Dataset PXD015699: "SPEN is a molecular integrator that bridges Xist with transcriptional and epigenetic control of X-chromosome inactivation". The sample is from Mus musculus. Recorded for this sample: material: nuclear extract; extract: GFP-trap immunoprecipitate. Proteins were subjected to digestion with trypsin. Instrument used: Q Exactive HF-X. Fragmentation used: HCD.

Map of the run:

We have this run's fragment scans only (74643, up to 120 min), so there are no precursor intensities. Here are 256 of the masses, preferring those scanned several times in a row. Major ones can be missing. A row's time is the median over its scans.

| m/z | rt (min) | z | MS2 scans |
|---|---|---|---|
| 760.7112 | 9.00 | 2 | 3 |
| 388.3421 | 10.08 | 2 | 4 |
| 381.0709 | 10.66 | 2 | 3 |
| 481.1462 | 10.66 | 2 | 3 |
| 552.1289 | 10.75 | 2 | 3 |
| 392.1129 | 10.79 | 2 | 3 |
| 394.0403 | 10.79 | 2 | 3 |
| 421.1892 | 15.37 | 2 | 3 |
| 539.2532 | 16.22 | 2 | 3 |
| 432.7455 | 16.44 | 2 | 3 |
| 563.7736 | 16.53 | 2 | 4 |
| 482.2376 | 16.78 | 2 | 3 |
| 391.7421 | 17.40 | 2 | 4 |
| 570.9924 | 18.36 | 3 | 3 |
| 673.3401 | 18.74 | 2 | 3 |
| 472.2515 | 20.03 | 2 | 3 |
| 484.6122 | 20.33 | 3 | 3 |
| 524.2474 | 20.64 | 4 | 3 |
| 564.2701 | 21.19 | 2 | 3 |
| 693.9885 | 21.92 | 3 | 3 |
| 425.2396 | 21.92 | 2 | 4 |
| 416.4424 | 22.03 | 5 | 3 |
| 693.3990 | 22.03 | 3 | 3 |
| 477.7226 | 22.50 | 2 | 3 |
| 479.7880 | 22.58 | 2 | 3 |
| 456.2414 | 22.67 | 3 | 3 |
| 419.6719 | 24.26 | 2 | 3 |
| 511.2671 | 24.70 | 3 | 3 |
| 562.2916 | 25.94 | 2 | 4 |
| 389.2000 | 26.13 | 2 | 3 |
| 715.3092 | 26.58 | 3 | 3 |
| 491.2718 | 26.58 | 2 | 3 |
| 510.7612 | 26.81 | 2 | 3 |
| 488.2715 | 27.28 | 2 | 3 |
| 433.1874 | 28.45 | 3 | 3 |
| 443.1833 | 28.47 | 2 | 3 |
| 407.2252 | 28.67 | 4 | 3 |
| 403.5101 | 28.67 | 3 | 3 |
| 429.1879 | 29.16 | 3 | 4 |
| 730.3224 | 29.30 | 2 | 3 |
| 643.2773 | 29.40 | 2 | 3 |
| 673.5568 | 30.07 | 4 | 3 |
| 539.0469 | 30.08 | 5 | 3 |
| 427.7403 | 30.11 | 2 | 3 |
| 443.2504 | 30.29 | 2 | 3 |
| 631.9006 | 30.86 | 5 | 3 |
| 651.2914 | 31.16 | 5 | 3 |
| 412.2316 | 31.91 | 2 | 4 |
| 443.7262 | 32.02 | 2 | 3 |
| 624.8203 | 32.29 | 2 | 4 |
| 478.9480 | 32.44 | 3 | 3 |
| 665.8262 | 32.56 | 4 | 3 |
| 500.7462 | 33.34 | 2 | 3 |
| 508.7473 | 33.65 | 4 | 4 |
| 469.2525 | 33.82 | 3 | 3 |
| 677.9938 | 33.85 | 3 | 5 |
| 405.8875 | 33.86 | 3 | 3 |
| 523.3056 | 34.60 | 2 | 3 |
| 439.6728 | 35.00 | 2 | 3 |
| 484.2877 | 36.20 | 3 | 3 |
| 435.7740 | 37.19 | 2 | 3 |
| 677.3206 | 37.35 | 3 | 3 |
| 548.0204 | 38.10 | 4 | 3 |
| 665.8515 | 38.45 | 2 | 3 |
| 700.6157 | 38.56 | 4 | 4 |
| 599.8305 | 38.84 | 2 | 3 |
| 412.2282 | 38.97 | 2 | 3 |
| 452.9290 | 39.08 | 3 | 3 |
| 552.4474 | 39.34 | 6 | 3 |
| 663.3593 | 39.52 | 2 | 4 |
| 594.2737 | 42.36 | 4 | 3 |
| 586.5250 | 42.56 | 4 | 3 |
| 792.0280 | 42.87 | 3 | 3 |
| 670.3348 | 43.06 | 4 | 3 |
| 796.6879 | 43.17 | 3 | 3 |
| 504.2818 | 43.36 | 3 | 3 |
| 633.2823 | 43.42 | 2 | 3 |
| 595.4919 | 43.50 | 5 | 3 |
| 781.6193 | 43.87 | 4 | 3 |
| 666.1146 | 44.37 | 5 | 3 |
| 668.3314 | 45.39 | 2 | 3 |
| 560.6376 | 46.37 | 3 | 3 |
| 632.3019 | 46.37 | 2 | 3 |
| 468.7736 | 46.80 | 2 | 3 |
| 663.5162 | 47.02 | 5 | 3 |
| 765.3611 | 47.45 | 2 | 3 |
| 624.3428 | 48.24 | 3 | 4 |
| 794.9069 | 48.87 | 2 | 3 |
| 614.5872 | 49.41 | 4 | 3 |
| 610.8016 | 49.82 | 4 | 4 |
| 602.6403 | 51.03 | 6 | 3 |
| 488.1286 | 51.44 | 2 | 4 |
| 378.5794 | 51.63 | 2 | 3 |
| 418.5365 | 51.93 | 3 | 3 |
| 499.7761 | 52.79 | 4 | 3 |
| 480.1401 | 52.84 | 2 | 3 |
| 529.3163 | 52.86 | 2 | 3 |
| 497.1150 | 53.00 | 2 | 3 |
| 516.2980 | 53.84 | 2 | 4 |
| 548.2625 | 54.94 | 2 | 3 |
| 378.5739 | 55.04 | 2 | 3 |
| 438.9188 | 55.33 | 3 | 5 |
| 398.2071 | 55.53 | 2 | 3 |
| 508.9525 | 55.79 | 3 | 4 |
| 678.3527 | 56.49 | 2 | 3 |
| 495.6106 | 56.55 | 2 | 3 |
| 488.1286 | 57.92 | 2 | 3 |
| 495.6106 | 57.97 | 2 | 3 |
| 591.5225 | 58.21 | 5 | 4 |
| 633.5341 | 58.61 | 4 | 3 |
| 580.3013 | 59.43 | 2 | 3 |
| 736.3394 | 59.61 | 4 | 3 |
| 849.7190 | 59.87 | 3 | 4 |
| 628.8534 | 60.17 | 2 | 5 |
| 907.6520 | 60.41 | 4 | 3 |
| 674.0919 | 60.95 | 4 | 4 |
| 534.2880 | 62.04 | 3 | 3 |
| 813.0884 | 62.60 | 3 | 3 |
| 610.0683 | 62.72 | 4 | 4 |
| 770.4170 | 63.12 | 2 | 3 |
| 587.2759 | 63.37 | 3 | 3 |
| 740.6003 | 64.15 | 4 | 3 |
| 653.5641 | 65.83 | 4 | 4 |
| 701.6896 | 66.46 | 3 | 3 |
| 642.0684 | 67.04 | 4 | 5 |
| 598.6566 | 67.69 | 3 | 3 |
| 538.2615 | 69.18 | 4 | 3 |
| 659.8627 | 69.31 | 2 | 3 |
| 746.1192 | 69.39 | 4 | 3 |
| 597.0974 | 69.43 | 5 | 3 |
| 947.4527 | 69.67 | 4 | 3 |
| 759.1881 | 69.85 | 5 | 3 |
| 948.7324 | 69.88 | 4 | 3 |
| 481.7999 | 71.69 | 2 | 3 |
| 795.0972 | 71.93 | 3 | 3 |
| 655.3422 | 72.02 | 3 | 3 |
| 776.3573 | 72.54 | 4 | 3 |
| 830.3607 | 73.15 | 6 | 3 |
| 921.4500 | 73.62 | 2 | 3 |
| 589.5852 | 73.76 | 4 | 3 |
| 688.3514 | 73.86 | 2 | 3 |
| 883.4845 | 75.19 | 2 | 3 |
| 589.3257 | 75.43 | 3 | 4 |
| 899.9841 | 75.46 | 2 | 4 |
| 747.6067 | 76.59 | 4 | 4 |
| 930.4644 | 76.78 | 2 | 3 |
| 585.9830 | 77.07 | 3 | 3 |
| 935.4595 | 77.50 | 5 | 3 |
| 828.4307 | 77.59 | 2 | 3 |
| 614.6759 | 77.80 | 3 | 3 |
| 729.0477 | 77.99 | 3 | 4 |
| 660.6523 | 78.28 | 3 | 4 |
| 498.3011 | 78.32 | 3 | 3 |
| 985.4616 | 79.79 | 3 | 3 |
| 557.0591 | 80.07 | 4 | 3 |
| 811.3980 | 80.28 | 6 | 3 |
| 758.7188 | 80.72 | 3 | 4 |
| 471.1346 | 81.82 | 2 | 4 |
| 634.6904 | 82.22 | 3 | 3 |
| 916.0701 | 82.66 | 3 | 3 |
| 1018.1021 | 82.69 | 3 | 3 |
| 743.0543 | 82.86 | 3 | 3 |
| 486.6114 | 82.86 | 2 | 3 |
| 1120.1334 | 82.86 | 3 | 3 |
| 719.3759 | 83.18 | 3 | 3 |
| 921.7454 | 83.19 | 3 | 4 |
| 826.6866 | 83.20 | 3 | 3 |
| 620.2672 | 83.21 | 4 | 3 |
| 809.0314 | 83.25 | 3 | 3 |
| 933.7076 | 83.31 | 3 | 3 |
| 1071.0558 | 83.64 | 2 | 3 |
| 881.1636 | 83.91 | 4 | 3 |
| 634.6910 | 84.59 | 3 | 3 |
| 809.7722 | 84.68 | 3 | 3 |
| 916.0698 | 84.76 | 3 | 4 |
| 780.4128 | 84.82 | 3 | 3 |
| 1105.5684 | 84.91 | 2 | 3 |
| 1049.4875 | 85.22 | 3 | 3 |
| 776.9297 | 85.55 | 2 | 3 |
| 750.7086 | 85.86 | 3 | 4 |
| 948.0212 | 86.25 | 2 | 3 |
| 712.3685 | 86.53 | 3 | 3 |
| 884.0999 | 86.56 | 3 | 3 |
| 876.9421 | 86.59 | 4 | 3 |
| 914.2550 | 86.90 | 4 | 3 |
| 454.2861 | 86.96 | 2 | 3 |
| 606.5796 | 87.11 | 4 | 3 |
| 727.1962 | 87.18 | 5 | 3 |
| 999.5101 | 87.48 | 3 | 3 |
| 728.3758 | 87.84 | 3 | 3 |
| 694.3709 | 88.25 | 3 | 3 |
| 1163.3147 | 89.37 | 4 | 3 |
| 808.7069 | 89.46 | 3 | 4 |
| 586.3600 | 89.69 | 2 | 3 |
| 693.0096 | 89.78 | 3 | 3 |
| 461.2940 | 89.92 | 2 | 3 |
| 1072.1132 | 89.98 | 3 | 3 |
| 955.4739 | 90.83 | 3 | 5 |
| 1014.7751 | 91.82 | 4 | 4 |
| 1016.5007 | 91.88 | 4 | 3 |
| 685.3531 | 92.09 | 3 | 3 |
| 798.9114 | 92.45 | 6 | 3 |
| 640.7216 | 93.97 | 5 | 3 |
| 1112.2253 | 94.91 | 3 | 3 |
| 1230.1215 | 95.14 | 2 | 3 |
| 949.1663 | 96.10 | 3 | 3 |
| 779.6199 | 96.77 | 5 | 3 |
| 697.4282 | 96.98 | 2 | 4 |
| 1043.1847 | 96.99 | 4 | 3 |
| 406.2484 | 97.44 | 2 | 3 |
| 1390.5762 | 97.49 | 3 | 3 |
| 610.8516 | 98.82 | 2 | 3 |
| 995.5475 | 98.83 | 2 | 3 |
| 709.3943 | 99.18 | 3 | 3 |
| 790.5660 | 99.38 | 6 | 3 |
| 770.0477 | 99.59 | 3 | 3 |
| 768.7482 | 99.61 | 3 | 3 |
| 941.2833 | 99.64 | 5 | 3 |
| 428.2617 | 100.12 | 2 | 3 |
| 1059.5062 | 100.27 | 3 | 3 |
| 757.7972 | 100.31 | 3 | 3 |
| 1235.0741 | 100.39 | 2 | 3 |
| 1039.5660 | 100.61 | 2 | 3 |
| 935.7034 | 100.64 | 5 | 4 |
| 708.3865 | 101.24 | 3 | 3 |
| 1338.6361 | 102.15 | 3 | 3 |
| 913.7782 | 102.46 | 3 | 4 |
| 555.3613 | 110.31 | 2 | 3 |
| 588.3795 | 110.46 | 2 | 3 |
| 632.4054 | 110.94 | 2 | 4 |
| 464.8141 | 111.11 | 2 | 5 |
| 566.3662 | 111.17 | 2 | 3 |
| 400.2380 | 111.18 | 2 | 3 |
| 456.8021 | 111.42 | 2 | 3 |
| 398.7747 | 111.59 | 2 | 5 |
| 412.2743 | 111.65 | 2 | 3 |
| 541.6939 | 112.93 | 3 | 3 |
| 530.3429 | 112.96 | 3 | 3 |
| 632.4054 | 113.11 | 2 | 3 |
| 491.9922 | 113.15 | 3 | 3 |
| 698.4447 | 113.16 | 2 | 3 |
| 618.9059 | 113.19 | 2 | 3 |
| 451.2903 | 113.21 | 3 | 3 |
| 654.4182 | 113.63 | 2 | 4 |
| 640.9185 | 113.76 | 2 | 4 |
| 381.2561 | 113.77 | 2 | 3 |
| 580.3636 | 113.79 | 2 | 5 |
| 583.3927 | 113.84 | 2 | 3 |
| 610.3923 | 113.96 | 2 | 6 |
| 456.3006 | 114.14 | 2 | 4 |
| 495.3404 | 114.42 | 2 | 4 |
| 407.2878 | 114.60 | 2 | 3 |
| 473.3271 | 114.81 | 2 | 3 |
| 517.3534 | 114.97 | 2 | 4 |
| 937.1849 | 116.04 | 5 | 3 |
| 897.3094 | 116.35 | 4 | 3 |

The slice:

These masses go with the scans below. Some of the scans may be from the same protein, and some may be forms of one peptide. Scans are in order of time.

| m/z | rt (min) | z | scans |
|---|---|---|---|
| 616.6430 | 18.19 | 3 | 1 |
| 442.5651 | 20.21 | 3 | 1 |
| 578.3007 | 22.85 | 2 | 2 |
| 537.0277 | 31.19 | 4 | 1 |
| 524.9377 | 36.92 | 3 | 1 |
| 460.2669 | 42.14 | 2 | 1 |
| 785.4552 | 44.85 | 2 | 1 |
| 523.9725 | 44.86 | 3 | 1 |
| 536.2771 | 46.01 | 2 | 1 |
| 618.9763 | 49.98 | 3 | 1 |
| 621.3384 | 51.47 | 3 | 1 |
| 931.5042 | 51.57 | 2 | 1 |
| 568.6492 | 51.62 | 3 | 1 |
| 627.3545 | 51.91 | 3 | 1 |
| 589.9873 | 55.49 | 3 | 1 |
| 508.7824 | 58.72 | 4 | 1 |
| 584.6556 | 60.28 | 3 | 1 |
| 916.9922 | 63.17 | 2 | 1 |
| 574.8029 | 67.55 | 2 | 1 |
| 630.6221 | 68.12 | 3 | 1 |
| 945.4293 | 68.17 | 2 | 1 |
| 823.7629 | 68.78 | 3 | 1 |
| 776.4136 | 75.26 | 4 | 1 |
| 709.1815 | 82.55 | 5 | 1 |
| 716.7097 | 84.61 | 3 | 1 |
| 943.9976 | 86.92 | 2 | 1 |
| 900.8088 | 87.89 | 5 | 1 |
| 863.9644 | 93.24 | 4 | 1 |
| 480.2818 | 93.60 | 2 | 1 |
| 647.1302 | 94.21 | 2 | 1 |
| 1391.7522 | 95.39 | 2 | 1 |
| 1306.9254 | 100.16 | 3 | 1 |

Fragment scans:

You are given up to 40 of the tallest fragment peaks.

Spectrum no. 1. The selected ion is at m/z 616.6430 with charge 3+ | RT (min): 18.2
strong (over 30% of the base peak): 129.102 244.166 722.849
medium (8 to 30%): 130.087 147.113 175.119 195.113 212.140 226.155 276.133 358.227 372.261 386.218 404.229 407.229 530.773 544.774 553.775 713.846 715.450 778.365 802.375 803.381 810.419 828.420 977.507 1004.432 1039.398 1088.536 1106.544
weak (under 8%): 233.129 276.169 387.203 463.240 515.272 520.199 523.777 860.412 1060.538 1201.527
Identified fragments: y1+ +K = 147.113, y2+ +P = 244.166, y3+ +K = 372.261, y7+ = 715.450, y7++ = 358.227, y10++ +SDE = 523.777, y14++ = 722.849, y16++ +FQ = 860.412, b2+ +KF = 276.169, b3+ +Q = 404.229, b7+ = 802.375, b9+ +SD = 1004.432, y1-H2O+ = 129.102, y1-NH3+ = 130.087, y2-H2O+ = 226.155, y14-H2O++ = 713.846, y15-NH3++ = 778.365, b3-H2O+ = 386.218, b3-NH3+ = 387.203, internal FQ = 276.133
Assignment: KFQPDGESDESGAKKPK (0.99)

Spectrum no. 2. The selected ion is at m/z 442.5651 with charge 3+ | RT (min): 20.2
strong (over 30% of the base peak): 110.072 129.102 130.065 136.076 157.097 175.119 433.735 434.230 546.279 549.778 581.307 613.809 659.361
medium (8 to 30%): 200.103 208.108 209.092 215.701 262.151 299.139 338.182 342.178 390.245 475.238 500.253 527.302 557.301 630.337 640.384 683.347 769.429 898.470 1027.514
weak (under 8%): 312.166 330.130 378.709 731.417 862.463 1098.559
Identified fragments: y1+ +R = 175.119, y2+ +S = 262.151, y3+ +K = 390.245, y4+ +H = 527.302, y5+ +L = 640.384, y6+ +E = 769.429, y7+ +E = 898.470, y8+ +E = 1027.514, y9+ +A = 1098.559, y9++ = 549.778, y11++ +GA = 613.809, b2+ +VG = 157.097, a2+ = 129.102, internal GAA = 200.103, internal AEE = 330.130, immonium H = 110.072
Assignment: VGAAEEELHKSR (0.99)

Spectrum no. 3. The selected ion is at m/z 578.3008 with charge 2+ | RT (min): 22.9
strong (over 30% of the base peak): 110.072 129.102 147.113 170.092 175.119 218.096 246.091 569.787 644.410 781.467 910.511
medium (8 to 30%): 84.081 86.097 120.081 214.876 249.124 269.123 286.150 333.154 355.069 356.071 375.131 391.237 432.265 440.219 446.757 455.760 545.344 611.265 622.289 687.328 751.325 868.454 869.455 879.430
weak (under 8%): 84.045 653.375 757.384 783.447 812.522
Identified fragments: y1+ +K = 147.113, y4+ +LRE = 545.344, y5+ +V = 644.410, y6+ +H = 781.467, y6++ = 391.237, y7+ +E = 910.511, y7++ = 455.760, b2+ +NM = 246.091, b3+ +E = 375.131, b5+ +HV = 611.265, y1-H2O+ = 129.102, y7-H2O++ = 446.757, a2+ = 218.096, parent-NH3++ = 569.787, internal RE = 286.150, immonium E-H2O = 84.045, immonium K-NH3 = 84.081, immonium L/I = 86.097, immonium H = 110.072
Assignment: NMEHVLREK (0.99)

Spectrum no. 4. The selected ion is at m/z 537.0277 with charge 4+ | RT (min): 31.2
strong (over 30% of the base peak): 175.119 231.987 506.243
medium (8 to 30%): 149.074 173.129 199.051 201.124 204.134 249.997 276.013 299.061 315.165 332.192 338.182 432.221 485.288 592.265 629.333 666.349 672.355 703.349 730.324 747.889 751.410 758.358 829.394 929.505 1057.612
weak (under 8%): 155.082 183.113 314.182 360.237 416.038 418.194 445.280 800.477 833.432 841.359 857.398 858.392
Identified fragments: y2+ +GK = 204.134, y3+ +Q = 332.192, y4+ +L = 445.280, y7+ +VQQ = 800.477, y8+ +E = 929.505, y9+ +K = 1057.612, y16+++ = 629.333, y3-H2O+ = 314.182, y3-NH3+ = 315.165
Assignment: MQASYRDHVKEVQQLQGK (0.90)

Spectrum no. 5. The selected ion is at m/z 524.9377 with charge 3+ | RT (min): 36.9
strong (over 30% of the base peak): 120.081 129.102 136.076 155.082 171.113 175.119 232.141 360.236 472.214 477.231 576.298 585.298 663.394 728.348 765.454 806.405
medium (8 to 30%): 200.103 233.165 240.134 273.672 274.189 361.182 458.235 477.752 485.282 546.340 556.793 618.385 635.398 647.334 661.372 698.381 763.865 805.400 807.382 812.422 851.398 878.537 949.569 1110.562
Identified fragments: y4+ = 477.231, y5+ +V = 576.298, y6+ +A = 647.334, b4+ = 472.214, b5+ +L = 585.298, b6+ +L = 698.381, b7+ +N = 812.422, y1-H2O+ = 129.102
Assignment: READLLNNAVSNEK (0.99)
Probably mixed in: VAIFIEKTK, 2+, precursor 524.82. Ions: b2+ = 171.113, y5+ = 618.385, y6+ = 765.454, y7+ = 878.537, y8+ = 949.569

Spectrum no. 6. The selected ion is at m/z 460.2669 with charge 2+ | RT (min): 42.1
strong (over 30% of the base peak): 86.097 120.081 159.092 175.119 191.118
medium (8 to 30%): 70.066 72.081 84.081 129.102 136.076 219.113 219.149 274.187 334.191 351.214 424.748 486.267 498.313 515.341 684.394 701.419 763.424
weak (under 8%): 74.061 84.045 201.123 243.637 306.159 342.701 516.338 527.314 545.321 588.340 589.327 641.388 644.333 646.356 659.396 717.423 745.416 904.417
Identified fragments: y1+ +R = 175.119, y4+ +ALR = 515.341, y5+ +W = 701.419, y5++ = 351.214, y6++ +F = 424.748, b2+ +AF = 219.113, b6+ = 745.416, y4-NH3+ = 498.313, y5-NH3+ = 684.394, y5-NH3++ = 342.701, a2+ = 191.118, a6+ = 717.423, immonium L/I = 86.097, immonium F = 120.081, immonium W = 159.092
Assignment: AFWALRR (0.90)

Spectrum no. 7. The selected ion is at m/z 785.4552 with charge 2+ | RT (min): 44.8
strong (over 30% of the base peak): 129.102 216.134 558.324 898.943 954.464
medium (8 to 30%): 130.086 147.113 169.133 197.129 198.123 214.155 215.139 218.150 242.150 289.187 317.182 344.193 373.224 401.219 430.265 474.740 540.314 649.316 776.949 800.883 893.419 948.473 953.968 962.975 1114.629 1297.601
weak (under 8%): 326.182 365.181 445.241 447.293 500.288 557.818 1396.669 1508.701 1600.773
Identified fragments: y1+ +K = 147.113, y10+ = 1114.629, y10++ = 557.818, b2+ +QI = 242.150, y1-H2O+ = 129.102, y1-NH3+ = 130.086, y9-H2O++ = 500.288, a2+ = 214.155, parent-NH3++ = 776.949
Assignment: QILTPMAQKEAVIK (0.60); other (0.40)
Probably mixed in: LTSKQPVGFVSFDSRSEAEAAK, 3+, precursor 785.41. Ions: b2+ = 215.139, y2+ = 218.150, y3+ = 289.187, b4+ = 430.265, b5+ = 558.324, y9+ = 948.473, y12+ = 1297.601, y13+ = 1396.669

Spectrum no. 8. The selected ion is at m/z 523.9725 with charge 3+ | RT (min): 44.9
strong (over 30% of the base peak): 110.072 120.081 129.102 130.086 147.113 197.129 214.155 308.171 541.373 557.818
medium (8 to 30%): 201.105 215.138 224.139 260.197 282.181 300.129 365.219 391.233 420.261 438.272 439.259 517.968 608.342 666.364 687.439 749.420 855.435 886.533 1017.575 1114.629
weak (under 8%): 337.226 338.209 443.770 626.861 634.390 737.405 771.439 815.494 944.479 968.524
Identified fragments: y1+ +K = 147.113, y2+ +I = 260.197, y6+ = 687.439, y7+ +Q = 815.494, y8+ +A = 886.533, y8++ = 443.770, y9+ +M = 1017.575, y10+ +P = 1114.629, y10++ = 557.818, y11++ +T = 608.342, y1-H2O+ = 129.102, y1-NH3+ = 130.086, b2-H2O+ = 224.139, b3-H2O+ = 337.226, b3-NH3+ = 338.209, b4-H2O+ = 438.272, b4-NH3+ = 439.259, b6-H2O+ = 666.364, b7-H2O+ = 737.405, a2+ = 214.155, parent-H2O+++ = 517.968, internal LT-H2O = 197.129, internal LT = 215.138
Assignment: QILTPMAQKEAVIK (0.99)
Probably mixed in: NGQDLGVAFK, 2+, precursor 524.77. Ions: b3+ = 300.129, y3+ = 365.219, y6+ = 634.390, y7+ = 749.420

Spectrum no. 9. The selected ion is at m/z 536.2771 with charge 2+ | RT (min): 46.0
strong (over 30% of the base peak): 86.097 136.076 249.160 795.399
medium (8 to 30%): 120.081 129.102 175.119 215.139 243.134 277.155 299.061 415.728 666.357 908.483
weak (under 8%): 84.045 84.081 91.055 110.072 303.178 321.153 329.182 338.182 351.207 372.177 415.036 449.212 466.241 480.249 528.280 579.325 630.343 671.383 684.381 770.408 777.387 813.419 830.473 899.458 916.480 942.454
Identified fragments: y1+ +R = 175.119, y2+ +Y = 338.182, y3+ +Q = 466.241, y4+ +L = 579.325, y5+ +S = 666.357, y6+ +E = 795.399, y7+ +L = 908.483, b2+ +YL = 277.155, y2-NH3+ = 321.153, y3-NH3+ = 449.212, y6-H2O+ = 777.387, a2+ = 249.160, internal LE-CO = 215.139, internal LE = 243.134, internal SLQ = 329.182, immonium E-H2O = 84.045, immonium L/I = 86.097, immonium Y = 136.076
Assignment: YLESLQYR (0.99)

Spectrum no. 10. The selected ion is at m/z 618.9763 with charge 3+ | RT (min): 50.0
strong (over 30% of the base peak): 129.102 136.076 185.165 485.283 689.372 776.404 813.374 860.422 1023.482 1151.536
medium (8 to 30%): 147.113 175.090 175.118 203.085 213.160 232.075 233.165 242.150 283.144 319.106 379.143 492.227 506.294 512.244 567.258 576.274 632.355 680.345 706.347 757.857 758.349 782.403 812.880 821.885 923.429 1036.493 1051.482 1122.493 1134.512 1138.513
Identified fragments: y1+ +K = 147.113, y7+ = 860.422, y8+ +Y = 1023.482, y8++ = 512.244, y9+ +Q = 1151.536, y9++ = 576.274, y11++ +FI = 706.347, y12++ +C = 757.857, y13++ +Q = 821.885, b2+ +VI = 213.160, y1-H2O+ = 129.102, y9-NH3+ = 1134.512, y13-H2O++ = 812.880, y13-NH3++ = 813.374, a2+ = 185.165, internal QC = 232.075, internal IQ = 242.150, internal QCF = 379.143, internal IQCF = 492.227, immonium Y = 136.076
Assignment: VIQCFIQYGNEEQRK (0.99)

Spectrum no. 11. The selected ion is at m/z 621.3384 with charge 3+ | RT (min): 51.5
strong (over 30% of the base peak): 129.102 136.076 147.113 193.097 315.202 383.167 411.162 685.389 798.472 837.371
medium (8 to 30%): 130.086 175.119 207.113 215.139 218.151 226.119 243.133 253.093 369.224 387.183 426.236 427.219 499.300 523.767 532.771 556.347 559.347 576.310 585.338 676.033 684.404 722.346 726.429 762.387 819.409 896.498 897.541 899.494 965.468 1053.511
Identified fragments: y1+ +K = 147.113, y2+ +A = 218.151, y3+ +P = 315.202, y5+ +LQ = 556.347, y6+ +E = 685.389, y7+ +L = 798.472, y8+ +V = 897.541, y13++ = 726.429, b4+ = 411.162, b7+ +PTL = 722.346, b8+ +D = 837.371, b9+ +K = 965.468, b10++ +V = 532.771, y1-H2O+ = 129.102, y1-NH3+ = 130.086, y4-NH3+ = 426.236, b10-H2O++ = 523.767, a4+ = 383.167, internal TL = 215.139, internal QP = 226.119, internal LE = 243.133, internal DH = 253.093, internal PTLD = 427.219
Assignment: SADHPTLDKVLELQPAK (0.99)
Probably mixed in: RLDVTVQSFGWSDRAK, 3+, precursor 622.33. Ions: y5+ = 576.310, b5+ = 585.338, b6+ = 684.404, y6+ = 762.387, y7+ = 819.409, b8+ = 899.494, y9+ = 1053.511

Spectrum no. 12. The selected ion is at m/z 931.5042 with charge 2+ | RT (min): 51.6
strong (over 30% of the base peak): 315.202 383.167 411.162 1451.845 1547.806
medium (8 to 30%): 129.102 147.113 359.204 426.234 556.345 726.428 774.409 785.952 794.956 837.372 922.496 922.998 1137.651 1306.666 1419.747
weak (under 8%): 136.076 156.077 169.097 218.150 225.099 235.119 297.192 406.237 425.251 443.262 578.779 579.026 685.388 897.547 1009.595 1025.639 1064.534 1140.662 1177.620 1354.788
Same neutral mass as scan 11, at another charge and at about the same time. Shared peaks include scan 11's b8+, y1+, y2+, y3+, y5+, y6+, y8+ and y13++.
Identified fragments: y1+ +K = 147.113, y2+ +A = 218.150, y3+ +P = 315.202, y4+ +Q = 443.262, y5+ +L = 556.345, y6+ +E = 685.388, y8+ +VL = 897.547, y9+ +K = 1025.639, y10+ +D = 1140.662, y12+ +TL = 1354.788, y13+ +P = 1451.845, y13++ = 726.428, y14++ +H = 794.956, b4+ = 411.162, b8+ = 837.372, b10+ +KV = 1064.534, b11+ +L = 1177.620, b12+ +E = 1306.666, b13+ +L = 1419.747, b14+ +Q = 1547.806, b14++ = 774.409, y1-H2O+ = 129.102, y3-H2O+ = 297.192, y4-H2O+ = 425.251, y4-NH3+ = 426.234, y14-H2O++ = 785.952, a4+ = 383.167, parent-H2O++ = 922.496, parent-NH3++ = 922.998, internal PA = 169.097, internal HP = 235.119
Assignment: SADHPTLDKVLELQPAK (0.99)

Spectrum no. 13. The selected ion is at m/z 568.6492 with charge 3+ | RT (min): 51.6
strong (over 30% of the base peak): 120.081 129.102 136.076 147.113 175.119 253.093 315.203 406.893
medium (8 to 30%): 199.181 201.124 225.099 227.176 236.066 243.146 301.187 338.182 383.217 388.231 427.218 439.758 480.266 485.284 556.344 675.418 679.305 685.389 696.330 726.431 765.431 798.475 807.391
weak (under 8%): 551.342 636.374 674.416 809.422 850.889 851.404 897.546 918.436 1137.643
Compared with scan 11, the neutral mass is about 158.07 Da lighter. Shared peaks include that scan's y1+, y3+, y5+, y6+, y7+, y8+ and y13++. Shifted by that mass: that scan's b4+ to 253.093 (b2+ here), b8+ to 679.305 (b6+ here).
Identified fragments: y1+ +K = 147.113, y3+ +PA = 315.203, y5+ +LQ = 556.344, y6+ +E = 685.389, y7+ +L = 798.475, y8+ +V = 897.546, y13++ = 726.431, b2+ +DH = 253.093, b6+ = 679.305, y1-H2O+ = 129.102, y2-NH3+ = 201.124, a2+ = 225.099, internal PTLD = 427.218
Assignment: DHPTLDKVLELQPAK (0.99)

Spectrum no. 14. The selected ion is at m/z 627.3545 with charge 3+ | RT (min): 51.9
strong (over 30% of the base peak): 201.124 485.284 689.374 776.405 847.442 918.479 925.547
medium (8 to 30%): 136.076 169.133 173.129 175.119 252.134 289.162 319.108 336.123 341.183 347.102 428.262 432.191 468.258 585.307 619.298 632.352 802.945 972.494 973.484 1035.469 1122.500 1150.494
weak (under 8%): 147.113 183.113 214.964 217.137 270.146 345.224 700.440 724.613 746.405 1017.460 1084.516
Identified fragments: y1+ +R = 175.119, y6+ = 700.440, y8+ +PQ = 925.547, y13++ = 746.405, y14++ +L = 802.945, immonium Y = 136.076
Assignment: KFLMYGSKPQVAEIIR (0.90)

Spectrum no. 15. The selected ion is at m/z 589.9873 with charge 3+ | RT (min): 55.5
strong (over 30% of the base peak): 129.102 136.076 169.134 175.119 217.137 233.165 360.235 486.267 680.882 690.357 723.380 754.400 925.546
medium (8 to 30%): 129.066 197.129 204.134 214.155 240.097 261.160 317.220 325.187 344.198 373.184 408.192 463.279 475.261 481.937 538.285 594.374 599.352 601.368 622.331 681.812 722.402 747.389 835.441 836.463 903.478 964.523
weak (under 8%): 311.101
Identified fragments: y1+ +R = 175.119, y5+ = 601.368, y8+ +PQV = 925.546, y8++ = 463.279, y11++ +GSK = 599.352, y12++ +Y = 680.882, y13++ +M[Oxidation] = 754.400, b2+ +FL = 261.160, b3+ +M[Oxidation] = 408.192, y13-CH4SO++ = 722.402, b3-CH4SO+ = 344.198, a2+ = 233.165, internal PQV = 325.187, immonium Y = 136.076
Assignment: FLM[Oxidation]YGSKPQVAEIIR (0.90)
Probably mixed in: QLFYKRPDFAQQQAMQQLTFDGKR, 5+, precursor 589.70. Ions: y3+ = 360.235, y4+ = 475.261, y5+ = 622.331, y6+ = 723.380, y7+ = 836.463, y8+ = 964.523

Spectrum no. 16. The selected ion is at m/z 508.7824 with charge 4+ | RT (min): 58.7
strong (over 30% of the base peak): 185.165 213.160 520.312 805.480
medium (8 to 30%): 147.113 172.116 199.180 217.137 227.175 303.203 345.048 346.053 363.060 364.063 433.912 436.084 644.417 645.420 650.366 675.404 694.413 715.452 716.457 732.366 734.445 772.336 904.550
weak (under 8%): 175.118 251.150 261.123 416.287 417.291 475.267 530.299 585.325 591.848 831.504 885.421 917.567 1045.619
Identified fragments: y1+ +K = 147.113, y6+ = 675.404, y10++ = 530.299, b4+ = 475.267, b6+ +QE = 732.366
Assignment: KQAFQELQGDLVELSKAK (0.90)
Probably mixed in: IVATLPYIK, 2+, precursor 509.32. Ions: b2+ = 213.160, y4+ = 520.312, y6+ = 734.445, y7+ = 805.480, y8+ = 904.550

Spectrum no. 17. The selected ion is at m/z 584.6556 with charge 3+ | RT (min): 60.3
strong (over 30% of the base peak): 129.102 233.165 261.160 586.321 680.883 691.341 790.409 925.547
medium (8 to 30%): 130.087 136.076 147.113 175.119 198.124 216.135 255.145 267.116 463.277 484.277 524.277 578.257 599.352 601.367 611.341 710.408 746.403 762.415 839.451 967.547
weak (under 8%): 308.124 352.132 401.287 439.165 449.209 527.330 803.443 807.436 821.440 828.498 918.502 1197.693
Relative to scan 15, the neutral mass is about 16.00 Da lighter. Recurring here: scan 15's b2+, y1+, y5+, y8+, y8++, y11++ and y12++. Moved by the same mass, divided by the ion's charge: scan 15's y13++ to 746.403.
Identified fragments: y1+ +R = 175.119, y3+ +II = 401.287, y5+ +AE = 601.367, y7+ +QV = 828.498, y8+ +P = 925.547, y8++ = 463.277, y9++ +K = 527.330, y11+ +GS = 1197.693, y11++ = 599.352, y12++ +Y = 680.883, y13++ +M = 746.403, b2+ +FL = 261.160, a2+ = 233.165, internal SK-H2O = 198.124, internal SK = 216.135, internal YGS = 308.124, internal MYG = 352.132, internal MYGS = 439.165, immonium Y = 136.076
Assignment: FLMYGSKPQVAEIIR (0.99)

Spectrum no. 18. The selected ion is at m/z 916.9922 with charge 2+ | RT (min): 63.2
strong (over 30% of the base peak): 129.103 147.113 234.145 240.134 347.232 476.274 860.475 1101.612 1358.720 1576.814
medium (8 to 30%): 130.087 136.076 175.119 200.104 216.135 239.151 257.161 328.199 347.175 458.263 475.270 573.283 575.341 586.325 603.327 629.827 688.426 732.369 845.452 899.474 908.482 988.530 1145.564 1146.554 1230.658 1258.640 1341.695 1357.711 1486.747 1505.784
Compared with scan 16, the neutral mass is about 199.13 Da lighter. Recurring here: scan 16's b4+, b6+ and y1+. Moved by the same mass: scan 16's y6+ to 476.274 (y4+ here).
Identified fragments: y1+ +K = 147.113, y2+ +S = 234.145, y3+ +L = 347.232, y4+ +E = 476.274, y5+ +V = 575.341, y6+ +L = 688.426, y8+ +GD = 860.475, y9+ +Q = 988.530, y10+ +L = 1101.612, y11+ +E = 1230.658, y12+ +Q = 1358.720, y13+ +F = 1505.784, y14+ +A = 1576.814, b2+ +KQ = 257.161, b3+ +A = 328.199, b4+ +F = 475.270, b5+ +Q = 603.327, b6+ +E = 732.369, b7+ +L = 845.452, b10+ +QGD = 1145.564, b10++ = 573.283, b11+ +L = 1258.640, b11++ = 629.827, b12+ +V = 1357.711, b13+ +E = 1486.747, y1-H2O+ = 129.103, y1-NH3+ = 130.087, y2-H2O+ = 216.135, y4-H2O+ = 458.263, y12-NH3+ = 1341.695, b2-H2O+ = 239.151, b2-NH3+ = 240.134, parent-NH3++ = 908.482, internal QA = 200.104
Assignment: KQAFQELQGDLVELSK (0.99)

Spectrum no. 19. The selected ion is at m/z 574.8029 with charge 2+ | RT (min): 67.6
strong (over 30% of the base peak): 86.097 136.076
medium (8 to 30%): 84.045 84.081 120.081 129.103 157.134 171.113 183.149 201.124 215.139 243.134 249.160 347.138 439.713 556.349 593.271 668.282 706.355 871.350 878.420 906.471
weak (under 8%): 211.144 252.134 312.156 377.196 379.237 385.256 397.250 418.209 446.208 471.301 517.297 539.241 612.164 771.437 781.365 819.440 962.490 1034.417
Identified fragments: y3+ +MAR = 377.196, y5+ +SE = 593.271, y6+ +L = 706.355, y7+ +L = 819.440, y8+ +S = 906.471, b2+ +EL = 243.134, b3-H2O+ = 312.156, a2+ = 215.139, immonium E-H2O = 84.045, immonium L/I = 86.097
Assignment: ELSLLSEMAR (0.99)

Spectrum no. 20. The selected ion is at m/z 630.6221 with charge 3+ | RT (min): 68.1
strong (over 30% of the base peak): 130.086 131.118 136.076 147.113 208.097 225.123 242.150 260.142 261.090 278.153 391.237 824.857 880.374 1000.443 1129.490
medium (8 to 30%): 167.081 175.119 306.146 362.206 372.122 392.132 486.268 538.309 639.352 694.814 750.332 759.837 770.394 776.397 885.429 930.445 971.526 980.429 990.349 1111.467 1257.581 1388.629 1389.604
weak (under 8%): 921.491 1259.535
Identified fragments: y1+ +K = 147.113, y2+ +M = 278.153, y3+ +L = 391.237, y4+ +F = 538.309, y5+ +T = 639.352, y6+ +M = 770.394, y7+ +D = 885.429, y8+ +D = 1000.443, y9+ +E = 1129.490, y10+ +K = 1257.581, y11+ +M = 1388.629, y11++ = 694.814, y13++ +ME = 824.857, b2+ +LQ = 242.150, y1-NH3+ = 130.086, y2-H2O+ = 260.142, y12-H2O++ = 750.332, y14-NH3++ = 880.374, b2-NH3+ = 225.123, internal ME = 261.090, internal TFL = 362.206, internal MEM = 392.132
Assignment: LQMEMKEDDMTFLMK (0.99)

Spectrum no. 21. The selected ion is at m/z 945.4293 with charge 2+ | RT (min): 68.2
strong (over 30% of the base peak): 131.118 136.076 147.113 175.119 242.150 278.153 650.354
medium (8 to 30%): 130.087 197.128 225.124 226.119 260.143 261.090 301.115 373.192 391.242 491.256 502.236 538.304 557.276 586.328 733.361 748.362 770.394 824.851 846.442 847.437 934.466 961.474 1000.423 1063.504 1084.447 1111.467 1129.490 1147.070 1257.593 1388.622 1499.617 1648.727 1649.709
Same neutral mass as scan 20, in a different charge state and at about the same time. Shared peaks include scan 20's y2+, y3+, y4+, y6+, y9+, y10+, y11+ and y13++.
Identified fragments: y1+ +K = 147.113, y2+ +M = 278.153, y3+ +L = 391.242, y4+ +F = 538.304, y6+ +MT = 770.394, y9+ +EDD = 1129.490, y10+ +K = 1257.593, y11+ +M = 1388.622, y13+ +ME = 1648.727, y13++ = 824.851, b2+ +LQ = 242.150, b3+ +M = 373.192, b4+ +E = 502.236, b12+ = 1499.617, y1-NH3+ = 130.087, y2-H2O+ = 260.143, y9-H2O+ = 1111.467, b2-NH3+ = 225.124, internal ME = 261.090
Assignment: LQMEMKEDDMTFLMK (0.99)

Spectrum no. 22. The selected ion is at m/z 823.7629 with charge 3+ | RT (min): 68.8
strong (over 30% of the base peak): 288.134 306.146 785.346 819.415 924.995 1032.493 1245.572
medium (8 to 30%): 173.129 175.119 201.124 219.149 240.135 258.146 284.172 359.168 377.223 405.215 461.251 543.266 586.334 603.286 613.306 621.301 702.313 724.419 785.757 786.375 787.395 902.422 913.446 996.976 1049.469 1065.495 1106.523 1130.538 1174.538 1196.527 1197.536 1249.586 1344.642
Identified fragments: y6+ = 613.306, y8+ +GD = 785.346, y9+ +K = 913.446, y17++ = 924.995, b6+ = 621.301, b6-H2O+ = 603.286
Assignment: DPAHTVPELIELLQKGDGNAHSK (0.60); other (0.40)

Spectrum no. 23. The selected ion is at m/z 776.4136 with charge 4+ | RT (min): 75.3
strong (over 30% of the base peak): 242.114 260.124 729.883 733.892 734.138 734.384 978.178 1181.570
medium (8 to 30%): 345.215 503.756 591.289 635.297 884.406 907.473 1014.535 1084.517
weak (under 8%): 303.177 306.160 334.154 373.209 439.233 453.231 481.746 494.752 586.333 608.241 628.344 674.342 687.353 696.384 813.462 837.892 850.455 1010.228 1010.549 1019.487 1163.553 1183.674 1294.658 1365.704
Identified fragments: y3+ +GAR = 303.177, y12++ = 687.353, y15++ +NLV = 850.455, y16++ +N = 907.473, y18++ +TL = 1014.535, y26+++ = 978.178
Assignment: AVPGELRTNHTLNNLVETLLREEAEGAR (0.60); other (0.40)

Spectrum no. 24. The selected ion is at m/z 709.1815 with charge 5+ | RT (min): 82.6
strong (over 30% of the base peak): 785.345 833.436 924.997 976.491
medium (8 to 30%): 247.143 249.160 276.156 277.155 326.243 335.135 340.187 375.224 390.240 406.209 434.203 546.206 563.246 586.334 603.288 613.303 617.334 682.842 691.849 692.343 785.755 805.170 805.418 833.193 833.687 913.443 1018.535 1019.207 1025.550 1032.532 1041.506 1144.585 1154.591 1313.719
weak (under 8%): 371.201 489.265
Identified fragments: y3+ +HSK = 371.201, y6+ +GNA = 613.303, y8+ +GD = 785.345, y9+ +K = 913.443, y10+ +Q = 1041.506, y11+ +L = 1154.591, y17++ = 924.997, y28+++ = 1018.535, b3+ +VLL = 326.243, internal PEL = 340.187, internal LLY = 390.240
Assignment: VLLYLMSPRDPAHTVPELIELLQKGDGNAHSK (0.90)

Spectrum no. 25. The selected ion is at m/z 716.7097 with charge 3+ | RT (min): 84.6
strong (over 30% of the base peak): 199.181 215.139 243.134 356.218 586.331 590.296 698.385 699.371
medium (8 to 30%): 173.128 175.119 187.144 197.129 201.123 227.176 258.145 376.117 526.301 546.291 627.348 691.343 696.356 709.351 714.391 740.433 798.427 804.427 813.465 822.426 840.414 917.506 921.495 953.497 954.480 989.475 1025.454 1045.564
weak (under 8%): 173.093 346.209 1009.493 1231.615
Identified fragments: y3+ +AQK = 346.209, y5+ +PM[Oxidation] = 590.296, y6+ +T = 691.343, y7+ +L = 804.427, y8+ +I = 917.506, y9+ +Q = 1045.564, y14++ = 840.414, y16++ +LI = 953.497, b2+ +LE = 243.134, b3+ +L = 356.218, b10+ = 1231.615, y2-NH3+ = 258.145, y5-CH4SO+ = 526.301, y6-CH4SO+ = 627.348, y7-CH4SO+ = 740.433, y16-CH4SO++ = 921.495, y17-NH3++ = 1009.493, a2+ = 215.139, internal LI-CO = 199.181, internal LI = 227.176, internal MDE = 376.117
Assignment: LELIMDEMKQILTPM[Oxidation]AQK (0.99)

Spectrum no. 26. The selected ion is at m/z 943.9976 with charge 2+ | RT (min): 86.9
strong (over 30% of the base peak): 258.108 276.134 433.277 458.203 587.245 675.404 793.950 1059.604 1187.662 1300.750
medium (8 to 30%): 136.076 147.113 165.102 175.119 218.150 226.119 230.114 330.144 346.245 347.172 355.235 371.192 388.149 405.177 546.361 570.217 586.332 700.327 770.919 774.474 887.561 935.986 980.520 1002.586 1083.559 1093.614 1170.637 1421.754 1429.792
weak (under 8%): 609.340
Relative to scan 16, this peptide measures about 145.12 Da lighter. Shared peaks include scan 16's y1+ and y6+. Moved by the same mass: scan 16's b4+ to 330.144 (b3+ here), b6+ to 587.245 (b5+ here).
Identified fragments: y1+ +K = 147.113, y2+ +A = 218.150, y3+ +K = 346.245, y4+ +S = 433.277, y5+ +L = 546.361, y6+ +E = 675.404, y7+ +V = 774.474, y8+ +L = 887.561, y9+ +D = 1002.586, y10+ +G = 1059.604, y11+ +Q = 1187.662, y12+ +L = 1300.750, y13+ +E = 1429.792, b3+ +[Gln->pyro-Glu]-QAF = 330.144, b4+ +Q = 458.203, b5+ +E = 587.245, b6+ +L = 700.327, y11-NH3+ = 1170.637, y14-NH3++ = 770.919, b5-NH3+ = 570.217, internal QE-CO = 230.114, internal QE = 258.108, internal FQ = 276.134, internal AFQ = 347.172, internal QEL = 371.192, internal FQE = 405.177
Assignment: [Gln->pyro-Glu]-QAFQELQGDLVELSKAK (0.99)

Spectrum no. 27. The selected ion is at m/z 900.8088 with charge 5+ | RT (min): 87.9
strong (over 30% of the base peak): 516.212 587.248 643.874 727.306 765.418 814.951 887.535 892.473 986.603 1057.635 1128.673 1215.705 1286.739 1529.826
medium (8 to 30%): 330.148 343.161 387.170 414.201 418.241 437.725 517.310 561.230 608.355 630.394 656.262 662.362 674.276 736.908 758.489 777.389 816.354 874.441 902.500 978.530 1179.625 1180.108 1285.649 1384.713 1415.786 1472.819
Identified fragments: y6+ = 662.362, y7+ +D = 777.389, y8+ +P = 874.441, y8++ = 437.725, b3-H2O+ = 330.148
Assignment: FAESTEISELSHNFVMVNLEDEEEPRDEDFSPDGGYIPR (0.60); other (0.40)

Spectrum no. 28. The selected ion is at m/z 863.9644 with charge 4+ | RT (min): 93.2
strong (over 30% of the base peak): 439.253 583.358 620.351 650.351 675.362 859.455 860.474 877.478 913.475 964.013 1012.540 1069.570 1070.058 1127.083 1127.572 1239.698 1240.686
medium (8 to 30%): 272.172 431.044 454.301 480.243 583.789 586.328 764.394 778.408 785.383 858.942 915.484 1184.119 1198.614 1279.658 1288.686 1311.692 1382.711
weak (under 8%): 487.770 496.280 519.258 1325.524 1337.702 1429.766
Identified fragments: y10+ = 1239.698, y10++ = 620.351, y15++ = 858.942, y16++ +L = 915.484, y17++ +P = 964.013, y18++ +P = 1012.540, y18+++ = 675.362, y20++ +GG = 1069.570, y21++ +D = 1127.083, y24++ +PLL = 1288.686, y24+++ = 859.455, b8+ = 764.394, b9+ +L = 877.478, b15+ = 1429.766, y11-NH3+ = 1337.702, y13-NH3++ = 778.408, internal PLLD = 439.253, internal PLGPD = 480.243, internal PLLDG = 496.280
Assignment: QVPLGPDGLPLLDGGPPLGSFADGPLDRHYLLR (0.90)
Probably mixed in: ITHEVDELTQIIADVSQDPTLPR, 3+, precursor 864.12. Ions: y2+ = 272.172, y5+ = 583.358, y8+ = 913.475, y10+ = 1127.572, y11+ = 1198.614, b11+ = 1279.658, y12+ = 1311.692

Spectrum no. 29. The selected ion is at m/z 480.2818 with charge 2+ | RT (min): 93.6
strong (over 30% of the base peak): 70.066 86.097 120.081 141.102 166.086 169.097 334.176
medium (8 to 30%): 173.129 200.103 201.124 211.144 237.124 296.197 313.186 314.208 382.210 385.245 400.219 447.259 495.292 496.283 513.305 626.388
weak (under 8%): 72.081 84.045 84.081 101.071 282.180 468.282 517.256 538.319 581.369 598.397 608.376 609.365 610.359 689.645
Identified fragments: y1+ +F = 166.086, y2+ +A = 237.124, y3+ +P = 334.176, y4+ +L = 447.259, b2+ +LS = 201.124, b3+ +L = 314.208, b4+ +A = 385.245, b5+ +Q = 513.305, b6+ +L = 626.388, b3-H2O+ = 296.197, b5-H2O+ = 495.292, b5-NH3+ = 496.283, b6-H2O+ = 608.376, b6-NH3+ = 609.365, a2+ = 173.129, a6+ = 598.397, internal PA-CO = 141.102, internal PA = 169.097, internal AQ = 200.103, internal LP = 211.144, internal LPA = 282.180, internal LAQ = 313.186, internal SLAQ = 400.219, immonium P = 70.066, immonium Q-NH3 = 84.045, immonium L/I = 86.097, immonium Q = 101.071, immonium F = 120.081
Assignment: LSLAQLPAF (0.99)

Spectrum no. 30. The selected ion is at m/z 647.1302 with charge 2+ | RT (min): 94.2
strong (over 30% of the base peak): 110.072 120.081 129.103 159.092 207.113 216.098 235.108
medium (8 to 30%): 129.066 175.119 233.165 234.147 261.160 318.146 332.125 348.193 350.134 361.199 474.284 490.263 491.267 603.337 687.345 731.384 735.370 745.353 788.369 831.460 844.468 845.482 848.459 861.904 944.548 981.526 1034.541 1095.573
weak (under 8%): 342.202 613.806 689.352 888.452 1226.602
Identified fragments: none made
Assignment: no peptide assigned
Some peaks fit a peptide that may have been co-isolated: TNFSDFMNHLQELWR, 3+, precursor 646.64. Ions: y1+ = 175.119, b2+ = 216.098, y2+ = 361.199, y3+ = 474.284, y5+ = 731.384, y6+ = 844.468, y7+ = 981.526, y8+ = 1095.573, y9+ = 1226.602

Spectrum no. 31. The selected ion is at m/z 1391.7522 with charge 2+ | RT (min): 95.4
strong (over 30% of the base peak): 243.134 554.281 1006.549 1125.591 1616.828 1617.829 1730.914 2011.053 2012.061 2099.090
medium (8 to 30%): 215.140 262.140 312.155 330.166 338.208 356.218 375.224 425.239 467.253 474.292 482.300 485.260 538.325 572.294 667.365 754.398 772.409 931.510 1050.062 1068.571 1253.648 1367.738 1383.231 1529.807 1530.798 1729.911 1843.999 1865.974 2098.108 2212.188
Identified fragments: y2+ +DK = 262.140, y3+ +L = 375.224, y4+ +V = 474.292, y8+ = 931.510, y9+ +H = 1068.571, y10+ +G = 1125.591, y11+ +Q = 1253.648, y13+ +YL = 1529.807, y14+ +S = 1616.828, y15+ +L = 1729.911, y19+ = 2098.108, b2+ +EL = 243.134, b3+ +L = 356.218, b4+ +E = 485.260, b5+ +S = 572.294, b7+ +IS = 772.409, b3-H2O+ = 338.208, b4-H2O+ = 467.253, b5-H2O+ = 554.281, b6-H2O+ = 667.365, b7-H2O+ = 754.398, a2+ = 215.140, parent-NH3++ = 1383.231, internal LES-H2O = 312.155, internal LES = 330.166, internal PALLS = 482.300, y13+ iso1 = 1530.798, y14+ iso1 = 1617.829
Assignment: ELLESISPALLSYLQGHTQEVVLDK (0.99)

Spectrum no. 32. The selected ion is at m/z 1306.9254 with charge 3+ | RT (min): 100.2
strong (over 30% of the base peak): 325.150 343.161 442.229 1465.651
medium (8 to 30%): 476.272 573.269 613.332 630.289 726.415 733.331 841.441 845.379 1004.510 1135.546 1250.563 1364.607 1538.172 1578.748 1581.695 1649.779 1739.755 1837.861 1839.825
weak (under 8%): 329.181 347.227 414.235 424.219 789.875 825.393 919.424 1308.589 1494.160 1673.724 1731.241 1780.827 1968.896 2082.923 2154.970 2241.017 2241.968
Identified fragments: y3+ +LSK = 347.227, y4+ +E = 476.272, y5+ +H = 613.332, y6+ +L = 726.415, y7+ +D = 841.441, y8+ +Y = 1004.510, y9+ +M = 1135.546, y10+ +D = 1250.563, y11+ +N = 1364.607, y12+ +T = 1465.651, y12++ = 733.331, y13+ +L = 1578.748, y13++ = 789.875, y14+ +A = 1649.779, y14++ = 825.393, y15+ +M = 1780.827, y16+ +G = 1837.861, y16++ = 919.424, y17+ +M = 1968.896, y18+ +N = 2082.923, y20+ +SA = 2241.017, y23++ +FNN = 1308.589, y28++ = 1494.160, y32++ = 1673.724, b3+ +[Acetyl]-ATQ = 343.161, b4+ +V = 442.229, b5+ +M = 573.269, b6+ +G = 630.289, b8+ +QS = 845.379, b3-H2O+ = 325.150, b4-H2O+ = 424.219, a4+ = 414.235, internal TQV = 329.181
Assignment: [Acetyl]-ATQVMGQSSGGGSLFNNSANMGMALTNDMYDLHELSK (0.90)

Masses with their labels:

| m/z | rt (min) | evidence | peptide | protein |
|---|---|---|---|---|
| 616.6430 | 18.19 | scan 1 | KFQPDGESDESGAKKPK | Pum3 |
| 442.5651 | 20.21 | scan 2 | VGAAEEELHKSR | Rrbp1 |
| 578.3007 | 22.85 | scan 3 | NMEHVLREK | Trim35 |
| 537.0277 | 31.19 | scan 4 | MQASYRDHVKEVQQLQGK | Rrbp1 |
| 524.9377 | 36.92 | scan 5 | READLLNNAVSNEK | Rest |
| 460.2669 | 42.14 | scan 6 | AFWALRR | Trim35 |
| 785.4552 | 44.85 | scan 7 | QILTPMAQKEAVIK (uncertain) | Pum3, if the peptide is right |
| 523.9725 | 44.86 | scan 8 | QILTPMAQKEAVIK | Pum3 |
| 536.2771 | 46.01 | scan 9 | YLESLQYR | Trim35 |
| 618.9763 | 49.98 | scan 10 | VIQCFIQYGNEEQRK | Pum3 |
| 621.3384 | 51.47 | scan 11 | SADHPTLDKVLELQPAK | Pum3 |
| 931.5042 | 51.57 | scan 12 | SADHPTLDKVLELQPAK | Pum3 |
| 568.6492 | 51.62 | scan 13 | DHPTLDKVLELQPAK | Pum3 |
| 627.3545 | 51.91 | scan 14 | KFLMYGSKPQVAEIIR | Pum3 |
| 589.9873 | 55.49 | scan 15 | FLM[Oxidation]YGSKPQVAEIIR | Pum3 |
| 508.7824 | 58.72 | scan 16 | KQAFQELQGDLVELSKAK | Pum3 |
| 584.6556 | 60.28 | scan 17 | FLMYGSKPQVAEIIR | Pum3 |
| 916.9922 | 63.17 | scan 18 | KQAFQELQGDLVELSK | Pum3 |
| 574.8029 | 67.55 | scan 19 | ELSLLSEMAR | Rest |
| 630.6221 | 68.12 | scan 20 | LQMEMKEDDMTFLMK | Trim35 |
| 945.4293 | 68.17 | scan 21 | LQMEMKEDDMTFLMK | Trim35 |
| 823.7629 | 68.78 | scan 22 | DPAHTVPELIELLQKGDGNAHSK (uncertain) | Pum3, if the peptide is right |
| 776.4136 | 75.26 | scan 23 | AVPGELRTNHTLNNLVETLLREEAEGAR (uncertain) | Trim35, if the peptide is right |
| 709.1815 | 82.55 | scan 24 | VLLYLMSPRDPAHTVPELIELLQKGDGNAHSK | Pum3 |
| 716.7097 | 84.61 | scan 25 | LELIMDEMKQILTPM[Oxidation]AQK | Pum3 |
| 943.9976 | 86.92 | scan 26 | [Gln->pyro-Glu]-QAFQELQGDLVELSKAK | Pum3 |
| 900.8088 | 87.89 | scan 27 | FAESTEISELSHNFVMVNLEDEEEPRDEDFSPDGGYIPR (uncertain) | Txndc12, if the peptide is right |
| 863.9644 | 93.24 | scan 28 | QVPLGPDGLPLLDGGPPLGSFADGPLDRHYLLR | Arvcf |
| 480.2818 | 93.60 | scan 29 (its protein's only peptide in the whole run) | LSLAQLPAF | Leng8 (rests on one peptide) |
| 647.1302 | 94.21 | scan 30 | no label | - |
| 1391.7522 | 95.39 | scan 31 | ELLESISPALLSYLQGHTQEVVLDK | Pum3 |
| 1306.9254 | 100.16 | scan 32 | [Acetyl]-ATQVMGQSSGGGSLFNNSANMGMALTNDMYDLHELSK | Rest |

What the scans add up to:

- Scans 1, 8, 10, 11, 12, 13, 14, 15, 16, 17, 18, 24, 25, 26 and 31: 13 peptides of Pumilio homolog 3 (Pum3, Q8BKS9). These scans cover residues 92-108, 181-212, 220-235, 284-323, 440-471 and 480-504 of its 647 residues. Scans 7 and 22 may belong here too.
- Scans 2 and 4: 2 peptides of Ribosome-binding protein 1 (Rrbp1, Q99PL5). These scans cover residues 965-982 and 1359-1370 of its 1605 residues.
- Scans 3, 6, 9, 20 and 21: 4 peptides of E3 ubiquitin-protein ligase TRIM35 (Trim35, Q8C006). These scans cover residues 150-158, 161-167, 241-255 and 283-290 of its 501 residues. Scan 23 may belong here too.
- Scans 5, 19 and 32: 3 peptides of RE1-silencing transcription factor (Rest, Q8VIG1). These scans cover residues 2-38, 428-441 and 806-815 of its 1082 residues.